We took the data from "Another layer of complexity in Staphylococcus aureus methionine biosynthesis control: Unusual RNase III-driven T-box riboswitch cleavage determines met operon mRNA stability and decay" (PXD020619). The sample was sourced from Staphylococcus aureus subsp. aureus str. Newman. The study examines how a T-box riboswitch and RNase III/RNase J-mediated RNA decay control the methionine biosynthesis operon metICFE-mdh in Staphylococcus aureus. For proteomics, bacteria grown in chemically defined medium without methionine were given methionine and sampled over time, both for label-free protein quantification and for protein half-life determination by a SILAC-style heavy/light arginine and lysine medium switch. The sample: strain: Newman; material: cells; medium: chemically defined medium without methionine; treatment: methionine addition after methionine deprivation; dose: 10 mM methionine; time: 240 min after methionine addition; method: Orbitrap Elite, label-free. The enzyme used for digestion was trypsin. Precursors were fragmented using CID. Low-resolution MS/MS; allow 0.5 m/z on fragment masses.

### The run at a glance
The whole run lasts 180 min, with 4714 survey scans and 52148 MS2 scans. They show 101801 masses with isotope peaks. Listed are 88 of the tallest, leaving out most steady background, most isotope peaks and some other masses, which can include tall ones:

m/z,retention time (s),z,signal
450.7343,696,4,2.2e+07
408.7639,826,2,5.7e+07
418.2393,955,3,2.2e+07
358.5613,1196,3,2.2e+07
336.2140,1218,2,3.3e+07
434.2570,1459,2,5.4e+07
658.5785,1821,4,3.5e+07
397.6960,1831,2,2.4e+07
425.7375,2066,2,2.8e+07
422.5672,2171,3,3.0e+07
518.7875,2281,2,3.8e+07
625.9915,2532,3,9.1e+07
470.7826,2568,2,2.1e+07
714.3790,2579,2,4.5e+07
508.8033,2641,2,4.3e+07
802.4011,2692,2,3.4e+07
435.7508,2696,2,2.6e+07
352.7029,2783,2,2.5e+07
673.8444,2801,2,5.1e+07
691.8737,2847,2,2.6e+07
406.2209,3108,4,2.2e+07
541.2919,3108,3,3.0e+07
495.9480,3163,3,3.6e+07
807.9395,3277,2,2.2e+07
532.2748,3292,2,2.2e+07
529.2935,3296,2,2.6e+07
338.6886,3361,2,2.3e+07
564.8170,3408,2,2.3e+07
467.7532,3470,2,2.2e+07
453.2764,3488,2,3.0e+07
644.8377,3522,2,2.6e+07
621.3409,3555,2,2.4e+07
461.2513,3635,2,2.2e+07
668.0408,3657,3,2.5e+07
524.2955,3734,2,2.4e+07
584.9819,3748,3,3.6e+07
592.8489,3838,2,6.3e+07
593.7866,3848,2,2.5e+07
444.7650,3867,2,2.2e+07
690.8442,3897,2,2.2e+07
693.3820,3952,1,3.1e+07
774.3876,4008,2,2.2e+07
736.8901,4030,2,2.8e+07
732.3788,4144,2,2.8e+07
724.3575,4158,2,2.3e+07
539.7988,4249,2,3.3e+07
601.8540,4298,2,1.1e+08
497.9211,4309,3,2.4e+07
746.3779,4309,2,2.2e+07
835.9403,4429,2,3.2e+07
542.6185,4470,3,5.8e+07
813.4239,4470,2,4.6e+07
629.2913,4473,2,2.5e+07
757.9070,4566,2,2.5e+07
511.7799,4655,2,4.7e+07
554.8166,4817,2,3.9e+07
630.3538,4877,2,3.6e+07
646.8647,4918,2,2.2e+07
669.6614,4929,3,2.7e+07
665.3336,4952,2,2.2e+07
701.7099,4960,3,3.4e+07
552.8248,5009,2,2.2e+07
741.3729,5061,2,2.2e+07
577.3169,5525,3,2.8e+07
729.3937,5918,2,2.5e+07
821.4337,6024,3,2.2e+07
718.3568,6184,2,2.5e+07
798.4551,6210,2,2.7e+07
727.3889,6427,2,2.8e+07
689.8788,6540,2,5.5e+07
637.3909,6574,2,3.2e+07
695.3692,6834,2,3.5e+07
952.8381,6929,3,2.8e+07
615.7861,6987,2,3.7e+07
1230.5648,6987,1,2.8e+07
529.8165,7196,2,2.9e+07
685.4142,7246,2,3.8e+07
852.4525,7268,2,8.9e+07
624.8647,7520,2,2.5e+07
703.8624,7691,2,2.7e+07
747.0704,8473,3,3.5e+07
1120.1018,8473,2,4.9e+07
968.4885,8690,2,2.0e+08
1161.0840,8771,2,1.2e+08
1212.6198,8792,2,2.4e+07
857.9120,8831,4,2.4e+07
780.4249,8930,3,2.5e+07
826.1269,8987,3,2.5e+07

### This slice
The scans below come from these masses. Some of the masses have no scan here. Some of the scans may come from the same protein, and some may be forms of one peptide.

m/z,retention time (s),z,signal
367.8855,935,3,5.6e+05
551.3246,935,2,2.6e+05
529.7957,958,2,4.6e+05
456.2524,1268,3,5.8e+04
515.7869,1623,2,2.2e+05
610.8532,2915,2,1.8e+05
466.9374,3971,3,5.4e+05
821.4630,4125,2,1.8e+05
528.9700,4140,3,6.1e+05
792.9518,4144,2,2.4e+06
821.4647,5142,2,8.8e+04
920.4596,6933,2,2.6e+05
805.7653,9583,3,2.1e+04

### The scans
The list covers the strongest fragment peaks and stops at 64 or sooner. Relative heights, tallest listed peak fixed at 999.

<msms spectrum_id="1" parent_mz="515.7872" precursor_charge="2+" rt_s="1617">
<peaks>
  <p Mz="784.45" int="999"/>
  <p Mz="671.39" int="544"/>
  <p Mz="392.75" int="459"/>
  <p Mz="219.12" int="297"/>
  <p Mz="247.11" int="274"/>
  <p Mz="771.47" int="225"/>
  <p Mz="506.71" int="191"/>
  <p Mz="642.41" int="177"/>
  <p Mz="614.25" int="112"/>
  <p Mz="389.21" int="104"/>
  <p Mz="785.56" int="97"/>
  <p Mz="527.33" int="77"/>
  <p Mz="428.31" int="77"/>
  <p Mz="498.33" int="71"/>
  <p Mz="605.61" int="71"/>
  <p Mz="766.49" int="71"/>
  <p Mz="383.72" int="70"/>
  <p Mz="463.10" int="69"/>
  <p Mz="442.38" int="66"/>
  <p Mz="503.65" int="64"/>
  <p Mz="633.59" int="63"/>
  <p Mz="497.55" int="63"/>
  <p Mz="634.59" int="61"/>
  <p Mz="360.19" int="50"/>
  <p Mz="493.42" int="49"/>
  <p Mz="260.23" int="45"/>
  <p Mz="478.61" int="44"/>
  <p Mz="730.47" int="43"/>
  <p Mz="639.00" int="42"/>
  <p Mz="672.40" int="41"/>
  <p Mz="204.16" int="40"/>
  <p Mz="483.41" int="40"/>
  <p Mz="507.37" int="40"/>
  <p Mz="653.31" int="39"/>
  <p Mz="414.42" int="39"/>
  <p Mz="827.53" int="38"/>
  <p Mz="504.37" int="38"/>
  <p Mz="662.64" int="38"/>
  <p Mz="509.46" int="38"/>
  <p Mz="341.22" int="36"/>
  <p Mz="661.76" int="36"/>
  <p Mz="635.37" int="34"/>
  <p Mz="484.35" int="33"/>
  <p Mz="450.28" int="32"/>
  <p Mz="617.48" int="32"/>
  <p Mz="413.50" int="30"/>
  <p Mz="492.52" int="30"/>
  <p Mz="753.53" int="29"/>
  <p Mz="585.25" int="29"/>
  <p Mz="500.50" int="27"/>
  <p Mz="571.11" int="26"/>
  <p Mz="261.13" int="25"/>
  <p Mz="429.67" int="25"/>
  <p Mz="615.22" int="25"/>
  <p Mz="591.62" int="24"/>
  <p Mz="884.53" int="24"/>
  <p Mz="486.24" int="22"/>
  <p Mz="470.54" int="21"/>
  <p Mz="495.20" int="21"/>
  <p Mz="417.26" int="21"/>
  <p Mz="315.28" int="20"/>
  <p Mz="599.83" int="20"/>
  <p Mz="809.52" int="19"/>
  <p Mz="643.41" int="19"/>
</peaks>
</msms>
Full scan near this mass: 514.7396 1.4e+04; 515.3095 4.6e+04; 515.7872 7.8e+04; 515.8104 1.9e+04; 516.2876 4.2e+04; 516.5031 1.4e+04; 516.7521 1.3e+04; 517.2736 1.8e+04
Potential peptides: unknown

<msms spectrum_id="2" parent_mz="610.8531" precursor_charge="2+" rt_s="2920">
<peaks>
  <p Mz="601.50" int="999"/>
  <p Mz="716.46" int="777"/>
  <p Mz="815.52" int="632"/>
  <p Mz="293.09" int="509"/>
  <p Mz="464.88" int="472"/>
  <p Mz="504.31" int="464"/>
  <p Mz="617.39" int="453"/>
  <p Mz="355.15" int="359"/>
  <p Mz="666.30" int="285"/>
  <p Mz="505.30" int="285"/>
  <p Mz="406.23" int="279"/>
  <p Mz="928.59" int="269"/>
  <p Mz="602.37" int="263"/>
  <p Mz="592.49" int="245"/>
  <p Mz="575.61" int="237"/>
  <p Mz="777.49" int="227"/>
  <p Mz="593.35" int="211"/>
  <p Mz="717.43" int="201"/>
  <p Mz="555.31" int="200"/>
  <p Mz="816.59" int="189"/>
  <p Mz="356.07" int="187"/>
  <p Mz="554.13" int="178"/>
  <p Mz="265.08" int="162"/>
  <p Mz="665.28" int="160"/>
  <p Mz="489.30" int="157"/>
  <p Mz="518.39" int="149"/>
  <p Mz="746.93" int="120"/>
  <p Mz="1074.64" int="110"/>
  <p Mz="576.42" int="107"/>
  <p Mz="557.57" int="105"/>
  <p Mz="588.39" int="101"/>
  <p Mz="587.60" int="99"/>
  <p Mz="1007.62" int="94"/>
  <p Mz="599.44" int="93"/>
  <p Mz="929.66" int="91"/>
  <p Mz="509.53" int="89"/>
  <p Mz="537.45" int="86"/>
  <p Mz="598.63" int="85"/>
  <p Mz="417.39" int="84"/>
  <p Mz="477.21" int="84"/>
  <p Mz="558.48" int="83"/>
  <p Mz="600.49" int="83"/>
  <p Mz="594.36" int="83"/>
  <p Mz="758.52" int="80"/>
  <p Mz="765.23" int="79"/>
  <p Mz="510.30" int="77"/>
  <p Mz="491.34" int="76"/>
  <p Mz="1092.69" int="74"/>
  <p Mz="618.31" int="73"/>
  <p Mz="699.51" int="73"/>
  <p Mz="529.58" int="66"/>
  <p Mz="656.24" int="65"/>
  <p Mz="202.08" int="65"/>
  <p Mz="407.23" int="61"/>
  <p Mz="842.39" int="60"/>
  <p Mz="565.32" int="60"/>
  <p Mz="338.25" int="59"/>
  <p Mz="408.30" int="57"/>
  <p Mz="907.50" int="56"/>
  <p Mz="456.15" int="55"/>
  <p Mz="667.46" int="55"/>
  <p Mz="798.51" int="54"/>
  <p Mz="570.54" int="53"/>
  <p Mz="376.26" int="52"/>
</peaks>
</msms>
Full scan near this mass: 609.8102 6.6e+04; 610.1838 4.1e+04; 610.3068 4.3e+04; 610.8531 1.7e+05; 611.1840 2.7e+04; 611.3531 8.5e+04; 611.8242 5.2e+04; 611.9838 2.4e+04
Potential peptides:
- YEIVVLSNRK - 0.99
Assignments: 265.08: a2, 293.09: b2, 406.23: b3, 407.23: b3 iso1, 417.39: y3, 464.88: y8^2, 477.21: a4, 504.31: y4, 505.30: b4, 529.58: y9^2, 601.50: prec-H2O^2, 617.39: y5, 618.31: y5 iso1, 716.46: y6, 798.51: y7-NH3, 815.52: y7, 816.59: y7 iso1, 928.59: y8, 929.66: y8 iso1, 1074.64: b9

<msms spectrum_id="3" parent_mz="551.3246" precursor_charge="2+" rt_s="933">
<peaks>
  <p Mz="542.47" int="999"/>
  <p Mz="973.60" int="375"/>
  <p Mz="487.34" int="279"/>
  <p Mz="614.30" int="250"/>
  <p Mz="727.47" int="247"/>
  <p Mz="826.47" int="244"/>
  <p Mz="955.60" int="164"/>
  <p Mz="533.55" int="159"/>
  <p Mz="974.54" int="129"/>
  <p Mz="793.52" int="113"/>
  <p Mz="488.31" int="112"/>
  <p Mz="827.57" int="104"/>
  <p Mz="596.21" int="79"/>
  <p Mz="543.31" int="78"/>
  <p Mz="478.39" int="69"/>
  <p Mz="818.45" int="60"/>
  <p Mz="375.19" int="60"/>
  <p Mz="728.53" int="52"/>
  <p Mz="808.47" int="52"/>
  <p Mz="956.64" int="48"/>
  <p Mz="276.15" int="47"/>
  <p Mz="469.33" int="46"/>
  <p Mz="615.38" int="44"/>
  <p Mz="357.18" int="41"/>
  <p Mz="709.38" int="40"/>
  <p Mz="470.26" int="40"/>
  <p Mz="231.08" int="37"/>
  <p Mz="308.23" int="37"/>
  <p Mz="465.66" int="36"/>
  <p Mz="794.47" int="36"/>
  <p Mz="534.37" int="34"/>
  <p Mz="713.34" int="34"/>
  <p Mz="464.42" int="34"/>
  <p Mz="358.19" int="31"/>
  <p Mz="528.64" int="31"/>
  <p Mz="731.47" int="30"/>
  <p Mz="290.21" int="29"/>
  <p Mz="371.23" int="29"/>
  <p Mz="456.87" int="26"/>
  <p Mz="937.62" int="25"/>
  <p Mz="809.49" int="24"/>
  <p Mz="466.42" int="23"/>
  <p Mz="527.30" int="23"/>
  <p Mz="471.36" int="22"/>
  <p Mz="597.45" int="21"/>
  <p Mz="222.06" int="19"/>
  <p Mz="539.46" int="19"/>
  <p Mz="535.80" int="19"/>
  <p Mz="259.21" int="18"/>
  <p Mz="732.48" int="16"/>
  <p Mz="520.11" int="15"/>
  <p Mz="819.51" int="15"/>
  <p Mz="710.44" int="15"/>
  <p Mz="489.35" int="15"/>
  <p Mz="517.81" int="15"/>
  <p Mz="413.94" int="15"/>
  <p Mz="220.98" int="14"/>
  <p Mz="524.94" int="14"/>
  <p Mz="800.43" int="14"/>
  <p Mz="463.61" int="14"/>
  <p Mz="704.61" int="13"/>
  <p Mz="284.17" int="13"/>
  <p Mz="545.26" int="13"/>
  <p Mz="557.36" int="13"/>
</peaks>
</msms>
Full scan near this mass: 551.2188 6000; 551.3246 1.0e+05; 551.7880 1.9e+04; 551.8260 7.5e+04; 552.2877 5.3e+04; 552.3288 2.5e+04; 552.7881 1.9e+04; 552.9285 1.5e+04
Potential peptides:
- KFVLGSVSHK - 0.99
Assignments: 276.15: b2, 284.17: y2, 357.18: b3-H2O, 371.23: y3, 375.19: b3, 487.34: y9^2, 488.31: b4, 489.35: b4 iso1, 527.30: b5-H2O, 542.47: prec-H2O^2, 596.21: y6-H2O, 614.30: y6, 709.38: y7-H2O, 713.34: b7-H2O, 727.47: y7, 728.53: y7 iso1, 731.47: b7, 732.48: b7 iso1, 808.47: y8-H2O, 818.45: b8, 819.51: b8 iso1, 826.47: y8, 827.57: y8 iso1, 937.62: b9-H2O, 955.60: b9, 956.64: b9 iso1, 973.60: y9, 974.54: y9 iso1

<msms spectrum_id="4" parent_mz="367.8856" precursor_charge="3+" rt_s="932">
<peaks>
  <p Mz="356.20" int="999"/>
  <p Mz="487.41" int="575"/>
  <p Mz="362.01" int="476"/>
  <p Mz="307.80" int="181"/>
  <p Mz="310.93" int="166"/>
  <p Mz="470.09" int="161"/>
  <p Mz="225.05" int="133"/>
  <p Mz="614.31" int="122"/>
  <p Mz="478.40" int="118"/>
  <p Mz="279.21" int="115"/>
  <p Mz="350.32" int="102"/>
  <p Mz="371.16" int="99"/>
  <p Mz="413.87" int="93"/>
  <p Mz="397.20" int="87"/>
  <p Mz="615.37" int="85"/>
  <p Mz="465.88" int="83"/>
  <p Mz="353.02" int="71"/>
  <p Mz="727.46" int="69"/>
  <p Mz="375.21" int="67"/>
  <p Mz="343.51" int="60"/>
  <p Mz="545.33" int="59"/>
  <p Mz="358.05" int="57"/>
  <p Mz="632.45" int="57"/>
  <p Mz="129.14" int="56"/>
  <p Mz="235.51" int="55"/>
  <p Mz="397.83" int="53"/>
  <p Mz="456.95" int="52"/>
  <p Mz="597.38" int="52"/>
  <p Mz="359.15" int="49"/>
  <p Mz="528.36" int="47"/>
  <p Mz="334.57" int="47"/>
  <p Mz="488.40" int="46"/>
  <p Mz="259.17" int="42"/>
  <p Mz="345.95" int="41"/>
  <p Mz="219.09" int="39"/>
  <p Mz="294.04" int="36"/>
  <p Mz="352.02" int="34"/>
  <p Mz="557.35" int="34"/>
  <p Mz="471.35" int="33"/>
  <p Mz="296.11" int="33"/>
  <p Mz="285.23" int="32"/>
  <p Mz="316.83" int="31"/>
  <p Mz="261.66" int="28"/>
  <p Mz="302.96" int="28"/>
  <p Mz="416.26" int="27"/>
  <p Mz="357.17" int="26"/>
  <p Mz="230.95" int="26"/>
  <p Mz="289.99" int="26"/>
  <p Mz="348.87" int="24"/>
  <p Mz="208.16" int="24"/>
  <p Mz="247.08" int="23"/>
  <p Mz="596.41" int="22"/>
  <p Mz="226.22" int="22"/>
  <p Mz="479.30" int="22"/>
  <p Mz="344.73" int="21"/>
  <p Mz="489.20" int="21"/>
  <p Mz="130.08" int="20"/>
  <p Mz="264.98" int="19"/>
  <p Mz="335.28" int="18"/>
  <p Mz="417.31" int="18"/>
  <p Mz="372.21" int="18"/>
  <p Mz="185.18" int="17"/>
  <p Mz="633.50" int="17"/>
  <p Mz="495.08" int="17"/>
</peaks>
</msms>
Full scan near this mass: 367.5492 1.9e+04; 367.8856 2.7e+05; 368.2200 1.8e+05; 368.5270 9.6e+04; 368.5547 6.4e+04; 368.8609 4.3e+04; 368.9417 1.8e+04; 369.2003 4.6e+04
The same neutral mass as scan 3, at another charge and at about the same time. Recurring here: that scan's b3, y3, y6, y7 and y9^2.
Potential peptides:
- KFVLGSVSHK - 0.99
Assignments: 259.17: b2-NH3, 279.21: y5^2, 307.80: y6^2 or b6-H2O^2, 316.83: b6^2, 362.01: prec-H2O^3, 371.16: y3, 372.21: y3 iso1, 375.21: b3, 413.87: y8^2, 478.40: b9^2 or y9-H2O^2, 487.41: y9^2, 545.33: b5, 557.35: y5, 614.31: y6, 632.45: b6, 633.50: b6 iso1, 727.46: y7

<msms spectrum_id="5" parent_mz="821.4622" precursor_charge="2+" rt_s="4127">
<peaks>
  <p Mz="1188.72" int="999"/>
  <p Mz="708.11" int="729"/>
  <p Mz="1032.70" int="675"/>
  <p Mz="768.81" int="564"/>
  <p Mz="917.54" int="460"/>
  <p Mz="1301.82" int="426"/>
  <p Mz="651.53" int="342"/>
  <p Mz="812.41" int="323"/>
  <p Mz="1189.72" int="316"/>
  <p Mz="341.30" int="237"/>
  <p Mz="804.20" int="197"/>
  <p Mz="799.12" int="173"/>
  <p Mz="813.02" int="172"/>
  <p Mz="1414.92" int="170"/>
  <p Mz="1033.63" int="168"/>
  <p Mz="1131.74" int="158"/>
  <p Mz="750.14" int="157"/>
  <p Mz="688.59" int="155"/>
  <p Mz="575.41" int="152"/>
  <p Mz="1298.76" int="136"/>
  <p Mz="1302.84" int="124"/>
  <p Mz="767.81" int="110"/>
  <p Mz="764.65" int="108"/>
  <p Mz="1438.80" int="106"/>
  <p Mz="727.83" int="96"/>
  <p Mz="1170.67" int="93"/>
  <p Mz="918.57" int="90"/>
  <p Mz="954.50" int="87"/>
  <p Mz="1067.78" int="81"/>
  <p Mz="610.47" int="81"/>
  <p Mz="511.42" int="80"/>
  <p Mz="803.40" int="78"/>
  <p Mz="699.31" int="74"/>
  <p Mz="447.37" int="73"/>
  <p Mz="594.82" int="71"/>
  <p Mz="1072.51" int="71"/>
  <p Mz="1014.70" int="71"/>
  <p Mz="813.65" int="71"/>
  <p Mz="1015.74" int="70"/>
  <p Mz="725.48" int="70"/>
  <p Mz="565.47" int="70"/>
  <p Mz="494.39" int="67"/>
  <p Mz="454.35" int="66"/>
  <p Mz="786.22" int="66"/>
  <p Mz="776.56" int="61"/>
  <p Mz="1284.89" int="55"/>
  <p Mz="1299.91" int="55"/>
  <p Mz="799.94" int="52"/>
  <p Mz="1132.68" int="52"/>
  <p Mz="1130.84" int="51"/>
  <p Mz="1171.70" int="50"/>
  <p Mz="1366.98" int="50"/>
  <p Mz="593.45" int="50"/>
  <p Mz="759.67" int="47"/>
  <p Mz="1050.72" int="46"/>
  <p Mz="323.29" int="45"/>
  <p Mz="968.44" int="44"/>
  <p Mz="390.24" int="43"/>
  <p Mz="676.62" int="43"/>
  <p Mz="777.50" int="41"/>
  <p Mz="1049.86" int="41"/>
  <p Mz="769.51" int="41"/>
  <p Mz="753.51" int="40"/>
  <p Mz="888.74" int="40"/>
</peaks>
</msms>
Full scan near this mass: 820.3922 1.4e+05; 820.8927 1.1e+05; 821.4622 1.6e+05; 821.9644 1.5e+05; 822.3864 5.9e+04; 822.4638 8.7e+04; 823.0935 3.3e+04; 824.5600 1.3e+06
Potential peptides:
- NILLGVDTQLK(+57.02)NEK - 0.55
- NILLGVDTQLKNEK(+57.02) - 0.10
- NILLGVDTQLKNE(+57.02)K - 0.10
The doubt is over which residue is modified.
Assignments, taking the likeliest candidate: 323.29: b3-H2O, 341.30: b3, 390.24: y3, 454.35: b4, 494.39: b5-NH3, 511.42: b5, 575.41: y4, 593.45: b6-NH3, 594.82: y10^2, 610.47: b6, 651.53: y11^2, 688.59: y5, 708.11: y12^2, 725.48: b7, 764.65: y13^2, 812.41: prec-H2O^2, 917.54: y7, 918.57: y7 iso1, 954.50: b9, 1014.70: y8-H2O, 1032.70: y8, 1033.63: y8 iso1, 1050.72: b10-NH3, 1067.78: b10, 1131.74: y9, 1132.68: y9 iso1, 1170.67: y10-H2O, 1188.72: y10, 1189.72: y10 iso1, 1301.82: y11, 1302.84: y11 iso1, 1366.98: b12, 1414.92: y12

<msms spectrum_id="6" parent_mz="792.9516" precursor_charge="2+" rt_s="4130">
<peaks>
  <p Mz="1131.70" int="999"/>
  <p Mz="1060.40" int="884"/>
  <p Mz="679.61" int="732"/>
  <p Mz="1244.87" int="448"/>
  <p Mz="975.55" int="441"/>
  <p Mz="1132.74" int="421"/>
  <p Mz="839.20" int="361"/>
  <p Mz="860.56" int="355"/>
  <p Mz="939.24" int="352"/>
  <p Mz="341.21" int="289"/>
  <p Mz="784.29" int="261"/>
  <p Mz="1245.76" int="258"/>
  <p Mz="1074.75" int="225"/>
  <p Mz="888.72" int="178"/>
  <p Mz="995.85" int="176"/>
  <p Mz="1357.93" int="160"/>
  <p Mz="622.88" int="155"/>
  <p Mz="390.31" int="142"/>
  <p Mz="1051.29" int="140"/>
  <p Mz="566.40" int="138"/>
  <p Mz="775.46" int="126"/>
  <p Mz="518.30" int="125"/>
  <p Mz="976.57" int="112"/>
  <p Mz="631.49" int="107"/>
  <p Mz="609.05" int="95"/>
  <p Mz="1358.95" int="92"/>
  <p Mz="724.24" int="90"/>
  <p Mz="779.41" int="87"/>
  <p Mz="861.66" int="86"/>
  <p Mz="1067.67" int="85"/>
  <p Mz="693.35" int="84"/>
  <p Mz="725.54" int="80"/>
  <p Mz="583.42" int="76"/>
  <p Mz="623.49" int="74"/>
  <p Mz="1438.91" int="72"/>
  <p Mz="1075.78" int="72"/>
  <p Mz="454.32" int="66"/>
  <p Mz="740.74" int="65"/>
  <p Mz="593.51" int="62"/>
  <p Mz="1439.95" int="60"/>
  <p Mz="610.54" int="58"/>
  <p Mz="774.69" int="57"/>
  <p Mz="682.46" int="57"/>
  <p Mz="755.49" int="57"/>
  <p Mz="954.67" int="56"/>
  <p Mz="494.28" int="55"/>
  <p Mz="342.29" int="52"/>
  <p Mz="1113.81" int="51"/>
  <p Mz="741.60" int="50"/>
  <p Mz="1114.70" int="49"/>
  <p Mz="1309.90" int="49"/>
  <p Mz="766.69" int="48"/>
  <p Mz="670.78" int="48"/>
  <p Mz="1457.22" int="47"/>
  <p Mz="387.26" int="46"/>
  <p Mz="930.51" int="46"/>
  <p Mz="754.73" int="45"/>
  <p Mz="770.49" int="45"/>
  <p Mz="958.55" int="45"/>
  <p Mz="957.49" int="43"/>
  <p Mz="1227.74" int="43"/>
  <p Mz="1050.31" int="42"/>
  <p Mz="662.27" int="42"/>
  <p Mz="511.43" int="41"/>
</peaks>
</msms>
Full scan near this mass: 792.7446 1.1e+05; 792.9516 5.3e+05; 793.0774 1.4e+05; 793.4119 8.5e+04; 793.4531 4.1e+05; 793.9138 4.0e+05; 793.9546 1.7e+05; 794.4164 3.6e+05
Potential peptides:
- NILLGVDTQLKNEK - 0.99
Assignments: 341.21: b3, 390.31: y3, 454.32: b4, 494.28: b5-NH3, 511.43: b5, 518.30: y4, 566.40: y10^2, 593.51: b6-NH3, 610.54: b6, 622.88: y11^2, 631.49: y5, 679.61: y12^2, 725.54: b7, 784.29: prec-H2O^2, 860.56: y7, 861.66: y7 iso1, 954.67: b9, 957.49: y8-H2O, 958.55: y8-NH3, 975.55: y8, 976.57: y8 iso1, 1067.67: b10, 1074.75: y9, 1075.78: y9 iso1, 1113.81: y10-H2O, 1131.70: y10, 1132.74: y10 iso1, 1227.74: y11-NH3, 1244.87: y11, 1245.76: y11 iso1, 1309.90: b12, 1357.93: y12, 1358.95: y12 iso1, 1438.91: b13, 1439.95: b13 iso1

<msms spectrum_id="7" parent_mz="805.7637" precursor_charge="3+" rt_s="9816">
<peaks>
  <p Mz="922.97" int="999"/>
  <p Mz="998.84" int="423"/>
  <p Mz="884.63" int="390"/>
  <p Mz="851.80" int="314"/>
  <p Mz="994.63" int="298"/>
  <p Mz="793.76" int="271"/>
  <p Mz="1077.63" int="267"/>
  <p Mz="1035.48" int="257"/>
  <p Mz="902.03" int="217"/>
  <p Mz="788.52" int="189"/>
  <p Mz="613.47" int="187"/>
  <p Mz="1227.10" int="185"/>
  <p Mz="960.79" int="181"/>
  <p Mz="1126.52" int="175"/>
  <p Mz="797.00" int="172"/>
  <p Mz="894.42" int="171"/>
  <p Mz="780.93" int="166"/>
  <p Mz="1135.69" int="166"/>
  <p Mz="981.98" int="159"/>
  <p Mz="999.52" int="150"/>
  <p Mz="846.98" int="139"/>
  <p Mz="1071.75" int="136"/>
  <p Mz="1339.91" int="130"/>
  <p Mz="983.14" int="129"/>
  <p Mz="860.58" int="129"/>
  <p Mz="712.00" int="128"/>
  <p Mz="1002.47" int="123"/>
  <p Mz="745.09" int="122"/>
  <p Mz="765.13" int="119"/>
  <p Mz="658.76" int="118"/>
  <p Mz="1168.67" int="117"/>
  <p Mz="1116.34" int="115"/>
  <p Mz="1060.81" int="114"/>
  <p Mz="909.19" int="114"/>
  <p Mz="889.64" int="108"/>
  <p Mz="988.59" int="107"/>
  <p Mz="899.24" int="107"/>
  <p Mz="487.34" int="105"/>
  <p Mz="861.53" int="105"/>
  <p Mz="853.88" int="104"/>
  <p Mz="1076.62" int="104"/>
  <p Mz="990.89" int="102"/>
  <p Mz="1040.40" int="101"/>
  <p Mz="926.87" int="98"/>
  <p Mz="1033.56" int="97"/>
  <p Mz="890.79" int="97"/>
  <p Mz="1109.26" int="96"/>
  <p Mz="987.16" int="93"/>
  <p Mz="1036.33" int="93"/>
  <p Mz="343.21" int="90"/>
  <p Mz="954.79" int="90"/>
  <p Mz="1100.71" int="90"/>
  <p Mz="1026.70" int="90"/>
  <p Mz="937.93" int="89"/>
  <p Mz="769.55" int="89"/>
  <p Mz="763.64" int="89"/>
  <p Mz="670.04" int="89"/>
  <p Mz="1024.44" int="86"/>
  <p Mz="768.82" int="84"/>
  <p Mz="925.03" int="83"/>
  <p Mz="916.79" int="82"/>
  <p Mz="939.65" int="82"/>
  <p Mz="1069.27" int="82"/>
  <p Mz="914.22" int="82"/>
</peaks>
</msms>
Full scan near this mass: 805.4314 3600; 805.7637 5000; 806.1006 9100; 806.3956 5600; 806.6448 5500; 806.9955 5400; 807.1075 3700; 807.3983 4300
Potential peptides:
- LAGEGTVVTVLNAISEQDAQ(+0.98)ASIK - 0.35
- LAGEGTVVTVLNAISEQ(+0.98)DAQASIK - 0.20
- LAGEGTVVTVLNAISEQDAQASIK via the M+1 peak - 0.15
- LAGEGTVVTVLN(+0.98)AISEQDAQASIK - 0.05
Assignments, taking the likeliest candidate: 613.47: b13^2, 670.04: b14^2, 745.09: y14^2, 894.42: y17^2, 994.63: y19^2, 999.52: b20^2, 1040.40: b11, 1077.63: y10, 1116.34: y22^2

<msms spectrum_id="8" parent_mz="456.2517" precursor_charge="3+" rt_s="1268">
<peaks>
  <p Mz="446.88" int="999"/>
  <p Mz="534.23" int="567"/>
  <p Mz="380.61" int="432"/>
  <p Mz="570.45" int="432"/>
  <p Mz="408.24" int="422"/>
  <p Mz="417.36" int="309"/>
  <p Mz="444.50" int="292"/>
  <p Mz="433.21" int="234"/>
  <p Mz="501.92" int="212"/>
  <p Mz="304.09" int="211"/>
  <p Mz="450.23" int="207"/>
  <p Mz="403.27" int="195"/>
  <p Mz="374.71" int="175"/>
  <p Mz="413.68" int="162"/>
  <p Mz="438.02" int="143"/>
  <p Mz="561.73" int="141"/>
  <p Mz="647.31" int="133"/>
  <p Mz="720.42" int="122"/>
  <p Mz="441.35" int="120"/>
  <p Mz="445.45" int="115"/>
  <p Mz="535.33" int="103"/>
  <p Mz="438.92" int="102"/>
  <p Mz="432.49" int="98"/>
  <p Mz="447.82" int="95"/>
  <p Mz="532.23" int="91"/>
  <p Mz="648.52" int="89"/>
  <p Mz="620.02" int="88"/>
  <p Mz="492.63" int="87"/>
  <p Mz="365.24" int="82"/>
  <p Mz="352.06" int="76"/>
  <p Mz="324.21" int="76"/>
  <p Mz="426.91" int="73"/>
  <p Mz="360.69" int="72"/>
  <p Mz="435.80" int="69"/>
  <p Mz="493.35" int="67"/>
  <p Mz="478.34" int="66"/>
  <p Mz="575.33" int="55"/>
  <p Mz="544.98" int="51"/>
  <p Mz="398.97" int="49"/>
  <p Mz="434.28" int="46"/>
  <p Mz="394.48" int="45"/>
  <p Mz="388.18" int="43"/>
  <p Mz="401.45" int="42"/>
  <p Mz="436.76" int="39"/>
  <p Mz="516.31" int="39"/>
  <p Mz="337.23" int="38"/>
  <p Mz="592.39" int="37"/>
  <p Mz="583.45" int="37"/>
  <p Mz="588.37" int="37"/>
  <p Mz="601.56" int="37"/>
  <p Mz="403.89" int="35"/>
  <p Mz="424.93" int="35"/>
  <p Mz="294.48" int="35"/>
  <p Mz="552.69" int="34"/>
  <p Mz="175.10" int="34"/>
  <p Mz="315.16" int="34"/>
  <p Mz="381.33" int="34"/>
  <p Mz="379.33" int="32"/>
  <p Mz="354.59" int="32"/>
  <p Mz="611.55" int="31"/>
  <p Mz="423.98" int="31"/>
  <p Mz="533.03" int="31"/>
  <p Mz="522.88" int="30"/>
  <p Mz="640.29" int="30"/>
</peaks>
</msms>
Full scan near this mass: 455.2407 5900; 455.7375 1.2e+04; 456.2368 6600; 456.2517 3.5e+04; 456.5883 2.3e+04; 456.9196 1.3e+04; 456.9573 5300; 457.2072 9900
Potential peptides:
- AGVHLNKLTEER - 0.99
Assignments: 175.10: y1, 304.09: y2, 360.69: b7^2, 365.24: b4, 380.61: y9^3, 388.18: y6^2, 408.24: b8-H2O^2, 413.68: y10^3, 417.36: b8^2, 433.21: y3, 434.28: y3 iso1, 478.34: b5, 501.92: y8^2, 532.23: b10^2, 534.23: y4, 535.33: y4 iso1, 570.45: y9^2, 592.39: b6, 620.02: y10^2, 647.31: y5, 720.42: b7

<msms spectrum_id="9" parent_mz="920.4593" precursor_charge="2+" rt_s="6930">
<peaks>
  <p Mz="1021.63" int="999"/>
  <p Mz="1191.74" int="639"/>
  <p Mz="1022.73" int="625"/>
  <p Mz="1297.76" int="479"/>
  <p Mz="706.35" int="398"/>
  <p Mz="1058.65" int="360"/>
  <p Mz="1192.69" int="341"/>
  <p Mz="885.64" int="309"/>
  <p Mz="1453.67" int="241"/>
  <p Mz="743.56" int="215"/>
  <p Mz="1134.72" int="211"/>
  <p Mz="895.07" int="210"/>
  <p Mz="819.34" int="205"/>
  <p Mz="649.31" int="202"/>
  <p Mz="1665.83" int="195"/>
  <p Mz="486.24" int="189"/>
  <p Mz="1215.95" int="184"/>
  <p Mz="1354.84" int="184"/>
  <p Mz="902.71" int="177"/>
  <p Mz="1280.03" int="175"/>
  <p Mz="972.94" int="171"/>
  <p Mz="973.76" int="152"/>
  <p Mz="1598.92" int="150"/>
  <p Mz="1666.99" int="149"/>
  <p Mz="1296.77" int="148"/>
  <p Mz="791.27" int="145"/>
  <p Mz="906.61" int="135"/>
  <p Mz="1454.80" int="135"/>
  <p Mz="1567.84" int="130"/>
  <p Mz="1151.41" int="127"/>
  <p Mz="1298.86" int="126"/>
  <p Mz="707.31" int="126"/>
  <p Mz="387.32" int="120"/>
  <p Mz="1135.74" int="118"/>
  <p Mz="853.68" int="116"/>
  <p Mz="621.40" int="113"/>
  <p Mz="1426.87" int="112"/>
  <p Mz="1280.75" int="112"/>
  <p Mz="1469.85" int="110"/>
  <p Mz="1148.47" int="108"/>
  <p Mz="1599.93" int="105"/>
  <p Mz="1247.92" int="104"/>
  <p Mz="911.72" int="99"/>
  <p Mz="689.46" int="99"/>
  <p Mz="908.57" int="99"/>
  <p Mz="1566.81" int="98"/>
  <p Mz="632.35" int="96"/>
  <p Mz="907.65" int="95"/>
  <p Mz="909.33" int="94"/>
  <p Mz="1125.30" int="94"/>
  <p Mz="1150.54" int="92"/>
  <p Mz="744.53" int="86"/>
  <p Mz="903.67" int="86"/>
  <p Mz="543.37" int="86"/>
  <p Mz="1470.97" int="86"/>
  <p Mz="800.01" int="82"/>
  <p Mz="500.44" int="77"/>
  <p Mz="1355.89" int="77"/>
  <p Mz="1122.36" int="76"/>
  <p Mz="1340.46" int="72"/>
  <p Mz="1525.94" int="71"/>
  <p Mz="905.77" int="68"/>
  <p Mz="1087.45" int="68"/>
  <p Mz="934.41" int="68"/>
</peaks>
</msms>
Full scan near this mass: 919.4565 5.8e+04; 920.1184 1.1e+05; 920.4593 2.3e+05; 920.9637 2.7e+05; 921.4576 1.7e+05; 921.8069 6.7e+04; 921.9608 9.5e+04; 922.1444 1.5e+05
Potential peptides:
- (+57.02)-ALEDYGIDYDQIIVR - 0.70
Assignments: 387.32: y3, 486.24: b4, 500.44: y4, 621.40: a5, 632.35: b5-NH3, 649.31: b5, 706.35: b6, 707.31: b6 iso1, 743.56: y6, 744.53: y6 iso1, 800.01: y13^2, 819.34: b7, 906.61: y7, 907.65: y7 iso1, 911.72: prec-H2O^2, 934.41: b8, 1021.63: y8, 1022.73: y8 iso1, 1134.72: y9, 1135.74: y9 iso1, 1191.74: y10, 1192.69: y10 iso1, 1340.46: b11, 1354.84: y11, 1355.89: y11 iso1, 1453.67: b12, 1454.80: b12 iso1, 1469.85: y12, 1470.97: y12 iso1, 1566.81: b13, 1598.92: y13, 1599.93: y13 iso1, 1665.83: b14, 1666.99: b14 iso1

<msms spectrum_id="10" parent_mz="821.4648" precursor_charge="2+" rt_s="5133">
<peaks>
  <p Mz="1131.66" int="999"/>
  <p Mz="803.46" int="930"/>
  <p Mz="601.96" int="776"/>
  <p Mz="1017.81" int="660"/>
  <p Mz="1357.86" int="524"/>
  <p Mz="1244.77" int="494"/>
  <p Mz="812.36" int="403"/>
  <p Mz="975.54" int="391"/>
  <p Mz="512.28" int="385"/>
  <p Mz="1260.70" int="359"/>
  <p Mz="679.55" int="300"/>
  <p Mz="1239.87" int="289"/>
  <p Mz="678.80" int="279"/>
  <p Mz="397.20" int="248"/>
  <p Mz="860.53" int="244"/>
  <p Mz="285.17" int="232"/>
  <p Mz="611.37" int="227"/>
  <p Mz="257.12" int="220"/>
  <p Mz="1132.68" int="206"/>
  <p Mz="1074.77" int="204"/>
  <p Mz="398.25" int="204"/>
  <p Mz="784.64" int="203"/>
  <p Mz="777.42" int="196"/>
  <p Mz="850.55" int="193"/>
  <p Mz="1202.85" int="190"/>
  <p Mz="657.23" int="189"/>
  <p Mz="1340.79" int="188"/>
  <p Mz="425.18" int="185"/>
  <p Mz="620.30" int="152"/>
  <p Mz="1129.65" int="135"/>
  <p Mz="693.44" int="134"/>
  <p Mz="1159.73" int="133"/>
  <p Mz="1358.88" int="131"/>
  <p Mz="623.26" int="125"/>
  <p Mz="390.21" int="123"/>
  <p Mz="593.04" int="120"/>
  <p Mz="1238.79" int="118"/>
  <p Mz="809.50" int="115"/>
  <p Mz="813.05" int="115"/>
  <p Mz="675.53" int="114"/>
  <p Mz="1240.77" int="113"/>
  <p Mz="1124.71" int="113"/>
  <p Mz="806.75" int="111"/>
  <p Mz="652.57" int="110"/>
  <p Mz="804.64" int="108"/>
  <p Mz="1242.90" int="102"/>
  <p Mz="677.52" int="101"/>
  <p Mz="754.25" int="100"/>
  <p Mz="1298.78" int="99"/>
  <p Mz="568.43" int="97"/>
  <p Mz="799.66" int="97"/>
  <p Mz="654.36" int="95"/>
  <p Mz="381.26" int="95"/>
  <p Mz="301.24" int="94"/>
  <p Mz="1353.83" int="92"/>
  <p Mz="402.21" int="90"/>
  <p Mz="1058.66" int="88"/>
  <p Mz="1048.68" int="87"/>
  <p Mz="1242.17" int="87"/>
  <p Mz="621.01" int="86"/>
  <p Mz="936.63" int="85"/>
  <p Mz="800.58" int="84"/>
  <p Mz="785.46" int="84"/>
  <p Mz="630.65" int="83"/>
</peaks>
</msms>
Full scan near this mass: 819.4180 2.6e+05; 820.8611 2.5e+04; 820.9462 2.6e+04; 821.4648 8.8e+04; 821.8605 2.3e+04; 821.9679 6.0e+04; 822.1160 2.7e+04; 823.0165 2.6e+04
Relative to scan 6, this peptide measures about 57.03 Da heavier. The peaks in common include scan 6's y3, y7, y8, y9, y10, y11, y12 and y12^2. Moved by the same mass: that scan's b3 to 398.25, b5 to 568.43, b10 to 1124.71.
Potential peptides:
- (+57.02)-NILLGVDTQLKNEK - 0.55
Assignments: 257.12: a2, 285.17: b2, 381.26: b3-NH3, 390.21: y3, 398.25: b3, 568.43: b5, 679.55: y12^2, 812.36: prec-H2O^2, 860.53: y7, 975.54: y8, 1074.77: y9, 1124.71: b10, 1131.66: y10, 1132.68: y10 iso1, 1244.77: y11, 1340.79: y12-NH3, 1357.86: y12, 1358.88: y12 iso1

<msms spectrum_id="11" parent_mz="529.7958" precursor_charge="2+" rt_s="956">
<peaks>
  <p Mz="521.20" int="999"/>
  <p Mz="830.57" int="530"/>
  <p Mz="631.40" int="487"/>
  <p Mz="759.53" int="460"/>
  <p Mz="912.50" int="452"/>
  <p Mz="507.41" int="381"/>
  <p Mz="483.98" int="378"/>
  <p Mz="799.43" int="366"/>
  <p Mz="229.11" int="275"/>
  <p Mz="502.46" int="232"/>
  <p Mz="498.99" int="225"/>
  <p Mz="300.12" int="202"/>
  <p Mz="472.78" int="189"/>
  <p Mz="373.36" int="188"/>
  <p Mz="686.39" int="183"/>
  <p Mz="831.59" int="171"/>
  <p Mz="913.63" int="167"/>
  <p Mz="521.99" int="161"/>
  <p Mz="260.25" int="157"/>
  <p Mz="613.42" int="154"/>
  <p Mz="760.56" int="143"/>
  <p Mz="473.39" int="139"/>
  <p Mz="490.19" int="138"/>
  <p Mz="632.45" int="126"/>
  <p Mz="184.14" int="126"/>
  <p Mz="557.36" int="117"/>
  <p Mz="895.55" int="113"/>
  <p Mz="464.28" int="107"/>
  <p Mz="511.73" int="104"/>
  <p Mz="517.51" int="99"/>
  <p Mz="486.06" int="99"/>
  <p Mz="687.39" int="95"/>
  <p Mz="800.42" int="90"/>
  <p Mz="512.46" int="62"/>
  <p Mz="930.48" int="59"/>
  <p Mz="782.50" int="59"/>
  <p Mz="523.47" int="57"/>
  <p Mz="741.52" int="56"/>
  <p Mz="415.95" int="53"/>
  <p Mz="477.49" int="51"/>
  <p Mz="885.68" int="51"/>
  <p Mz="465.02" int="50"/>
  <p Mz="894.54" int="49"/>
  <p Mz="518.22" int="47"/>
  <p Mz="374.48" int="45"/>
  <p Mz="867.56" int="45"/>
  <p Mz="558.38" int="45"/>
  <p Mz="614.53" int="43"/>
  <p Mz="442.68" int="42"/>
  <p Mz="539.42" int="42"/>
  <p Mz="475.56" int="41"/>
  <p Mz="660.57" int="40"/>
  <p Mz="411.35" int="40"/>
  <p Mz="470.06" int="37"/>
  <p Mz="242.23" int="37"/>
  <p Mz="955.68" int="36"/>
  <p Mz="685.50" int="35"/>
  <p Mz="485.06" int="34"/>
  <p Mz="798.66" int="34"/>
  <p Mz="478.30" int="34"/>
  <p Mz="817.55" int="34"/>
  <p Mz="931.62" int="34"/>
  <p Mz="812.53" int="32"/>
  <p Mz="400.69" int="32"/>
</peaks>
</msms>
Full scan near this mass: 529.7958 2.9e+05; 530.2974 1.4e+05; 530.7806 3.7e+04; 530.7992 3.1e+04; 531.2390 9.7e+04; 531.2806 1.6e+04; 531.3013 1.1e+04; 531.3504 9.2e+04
Potential peptides:
- (+57.02)-GNAKEELLK - 0.90
Assignments: 229.11: b2, 242.23: y2-H2O, 260.25: y2, 300.12: b3, 373.36: y3, 374.48: y3 iso1, 411.35: b4-NH3, 415.95: y7^2, 472.78: y8^2, 502.46: y4, 521.20: prec-H2O^2, 539.42: b5-H2O, 557.36: b5, 558.38: b5 iso1, 613.42: y5-H2O, 614.53: y5-H2O iso1, 631.40: y5, 632.45: y5 iso1, 686.39: b6, 687.39: b6 iso1, 741.52: y6-H2O, 759.53: y6, 760.56: y6 iso1, 782.50: b7-NH3, 799.43: b7, 800.42: b7 iso1, 812.53: y7-H2O, 830.57: y7, 831.59: y7 iso1, 894.54: b8-H2O, 895.55: b8-NH3, 912.50: b8, 913.63: b8 iso1

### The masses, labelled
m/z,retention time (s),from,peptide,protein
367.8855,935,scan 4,KFVLGSVSHK,Universal stress protein family protein (A0A0H3K8R0)
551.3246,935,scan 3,KFVLGSVSHK,Universal stress protein family protein (A0A0H3K8R0)
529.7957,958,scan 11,(+57.02)-GNAKEELLK,Universal stress protein family protein (A0A0H3K8R0)
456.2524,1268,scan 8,AGVHLNKLTEER,Universal stress protein family protein (A0A0H3K8R0)
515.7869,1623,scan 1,unknown,-
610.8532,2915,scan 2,YEIVVLSNRK,Universal stress protein family protein (A0A0H3K8R0)
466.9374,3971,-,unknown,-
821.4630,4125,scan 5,NILLGVDTQLK(+57.02)NEK (uncertain),"Universal stress protein family protein (A0A0H3K8R0), if the peptide is right"
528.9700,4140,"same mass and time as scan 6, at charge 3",NILLGVDTQLKNEK,Universal stress protein family protein (A0A0H3K8R0)
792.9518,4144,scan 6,NILLGVDTQLKNEK,Universal stress protein family protein (A0A0H3K8R0)
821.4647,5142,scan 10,(+57.02)-NILLGVDTQLKNEK (uncertain),"Universal stress protein family protein (A0A0H3K8R0), if the peptide is right"
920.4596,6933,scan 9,(+57.02)-ALEDYGIDYDQIIVR (uncertain),"Universal stress protein family protein (A0A0H3K8R0), if the peptide is right"
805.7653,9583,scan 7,LAGEGTVVTVLNAISEQDAQ(+0.98)ASIK (only a guess),"Universal stress protein family protein (A0A0H3K8R0), if the peptide is right"

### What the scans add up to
- Scans 2, 3, 4, 6, 8 and 11: 5 peptides of Universal stress protein family protein (NWMN_1600, A0A0H3K8R0). These scans cover residues 4-17, 49-60, 85-93, 100-109 and 115-124 of its 137 residues. Scans 5, 7, 9 and 10 may belong here too.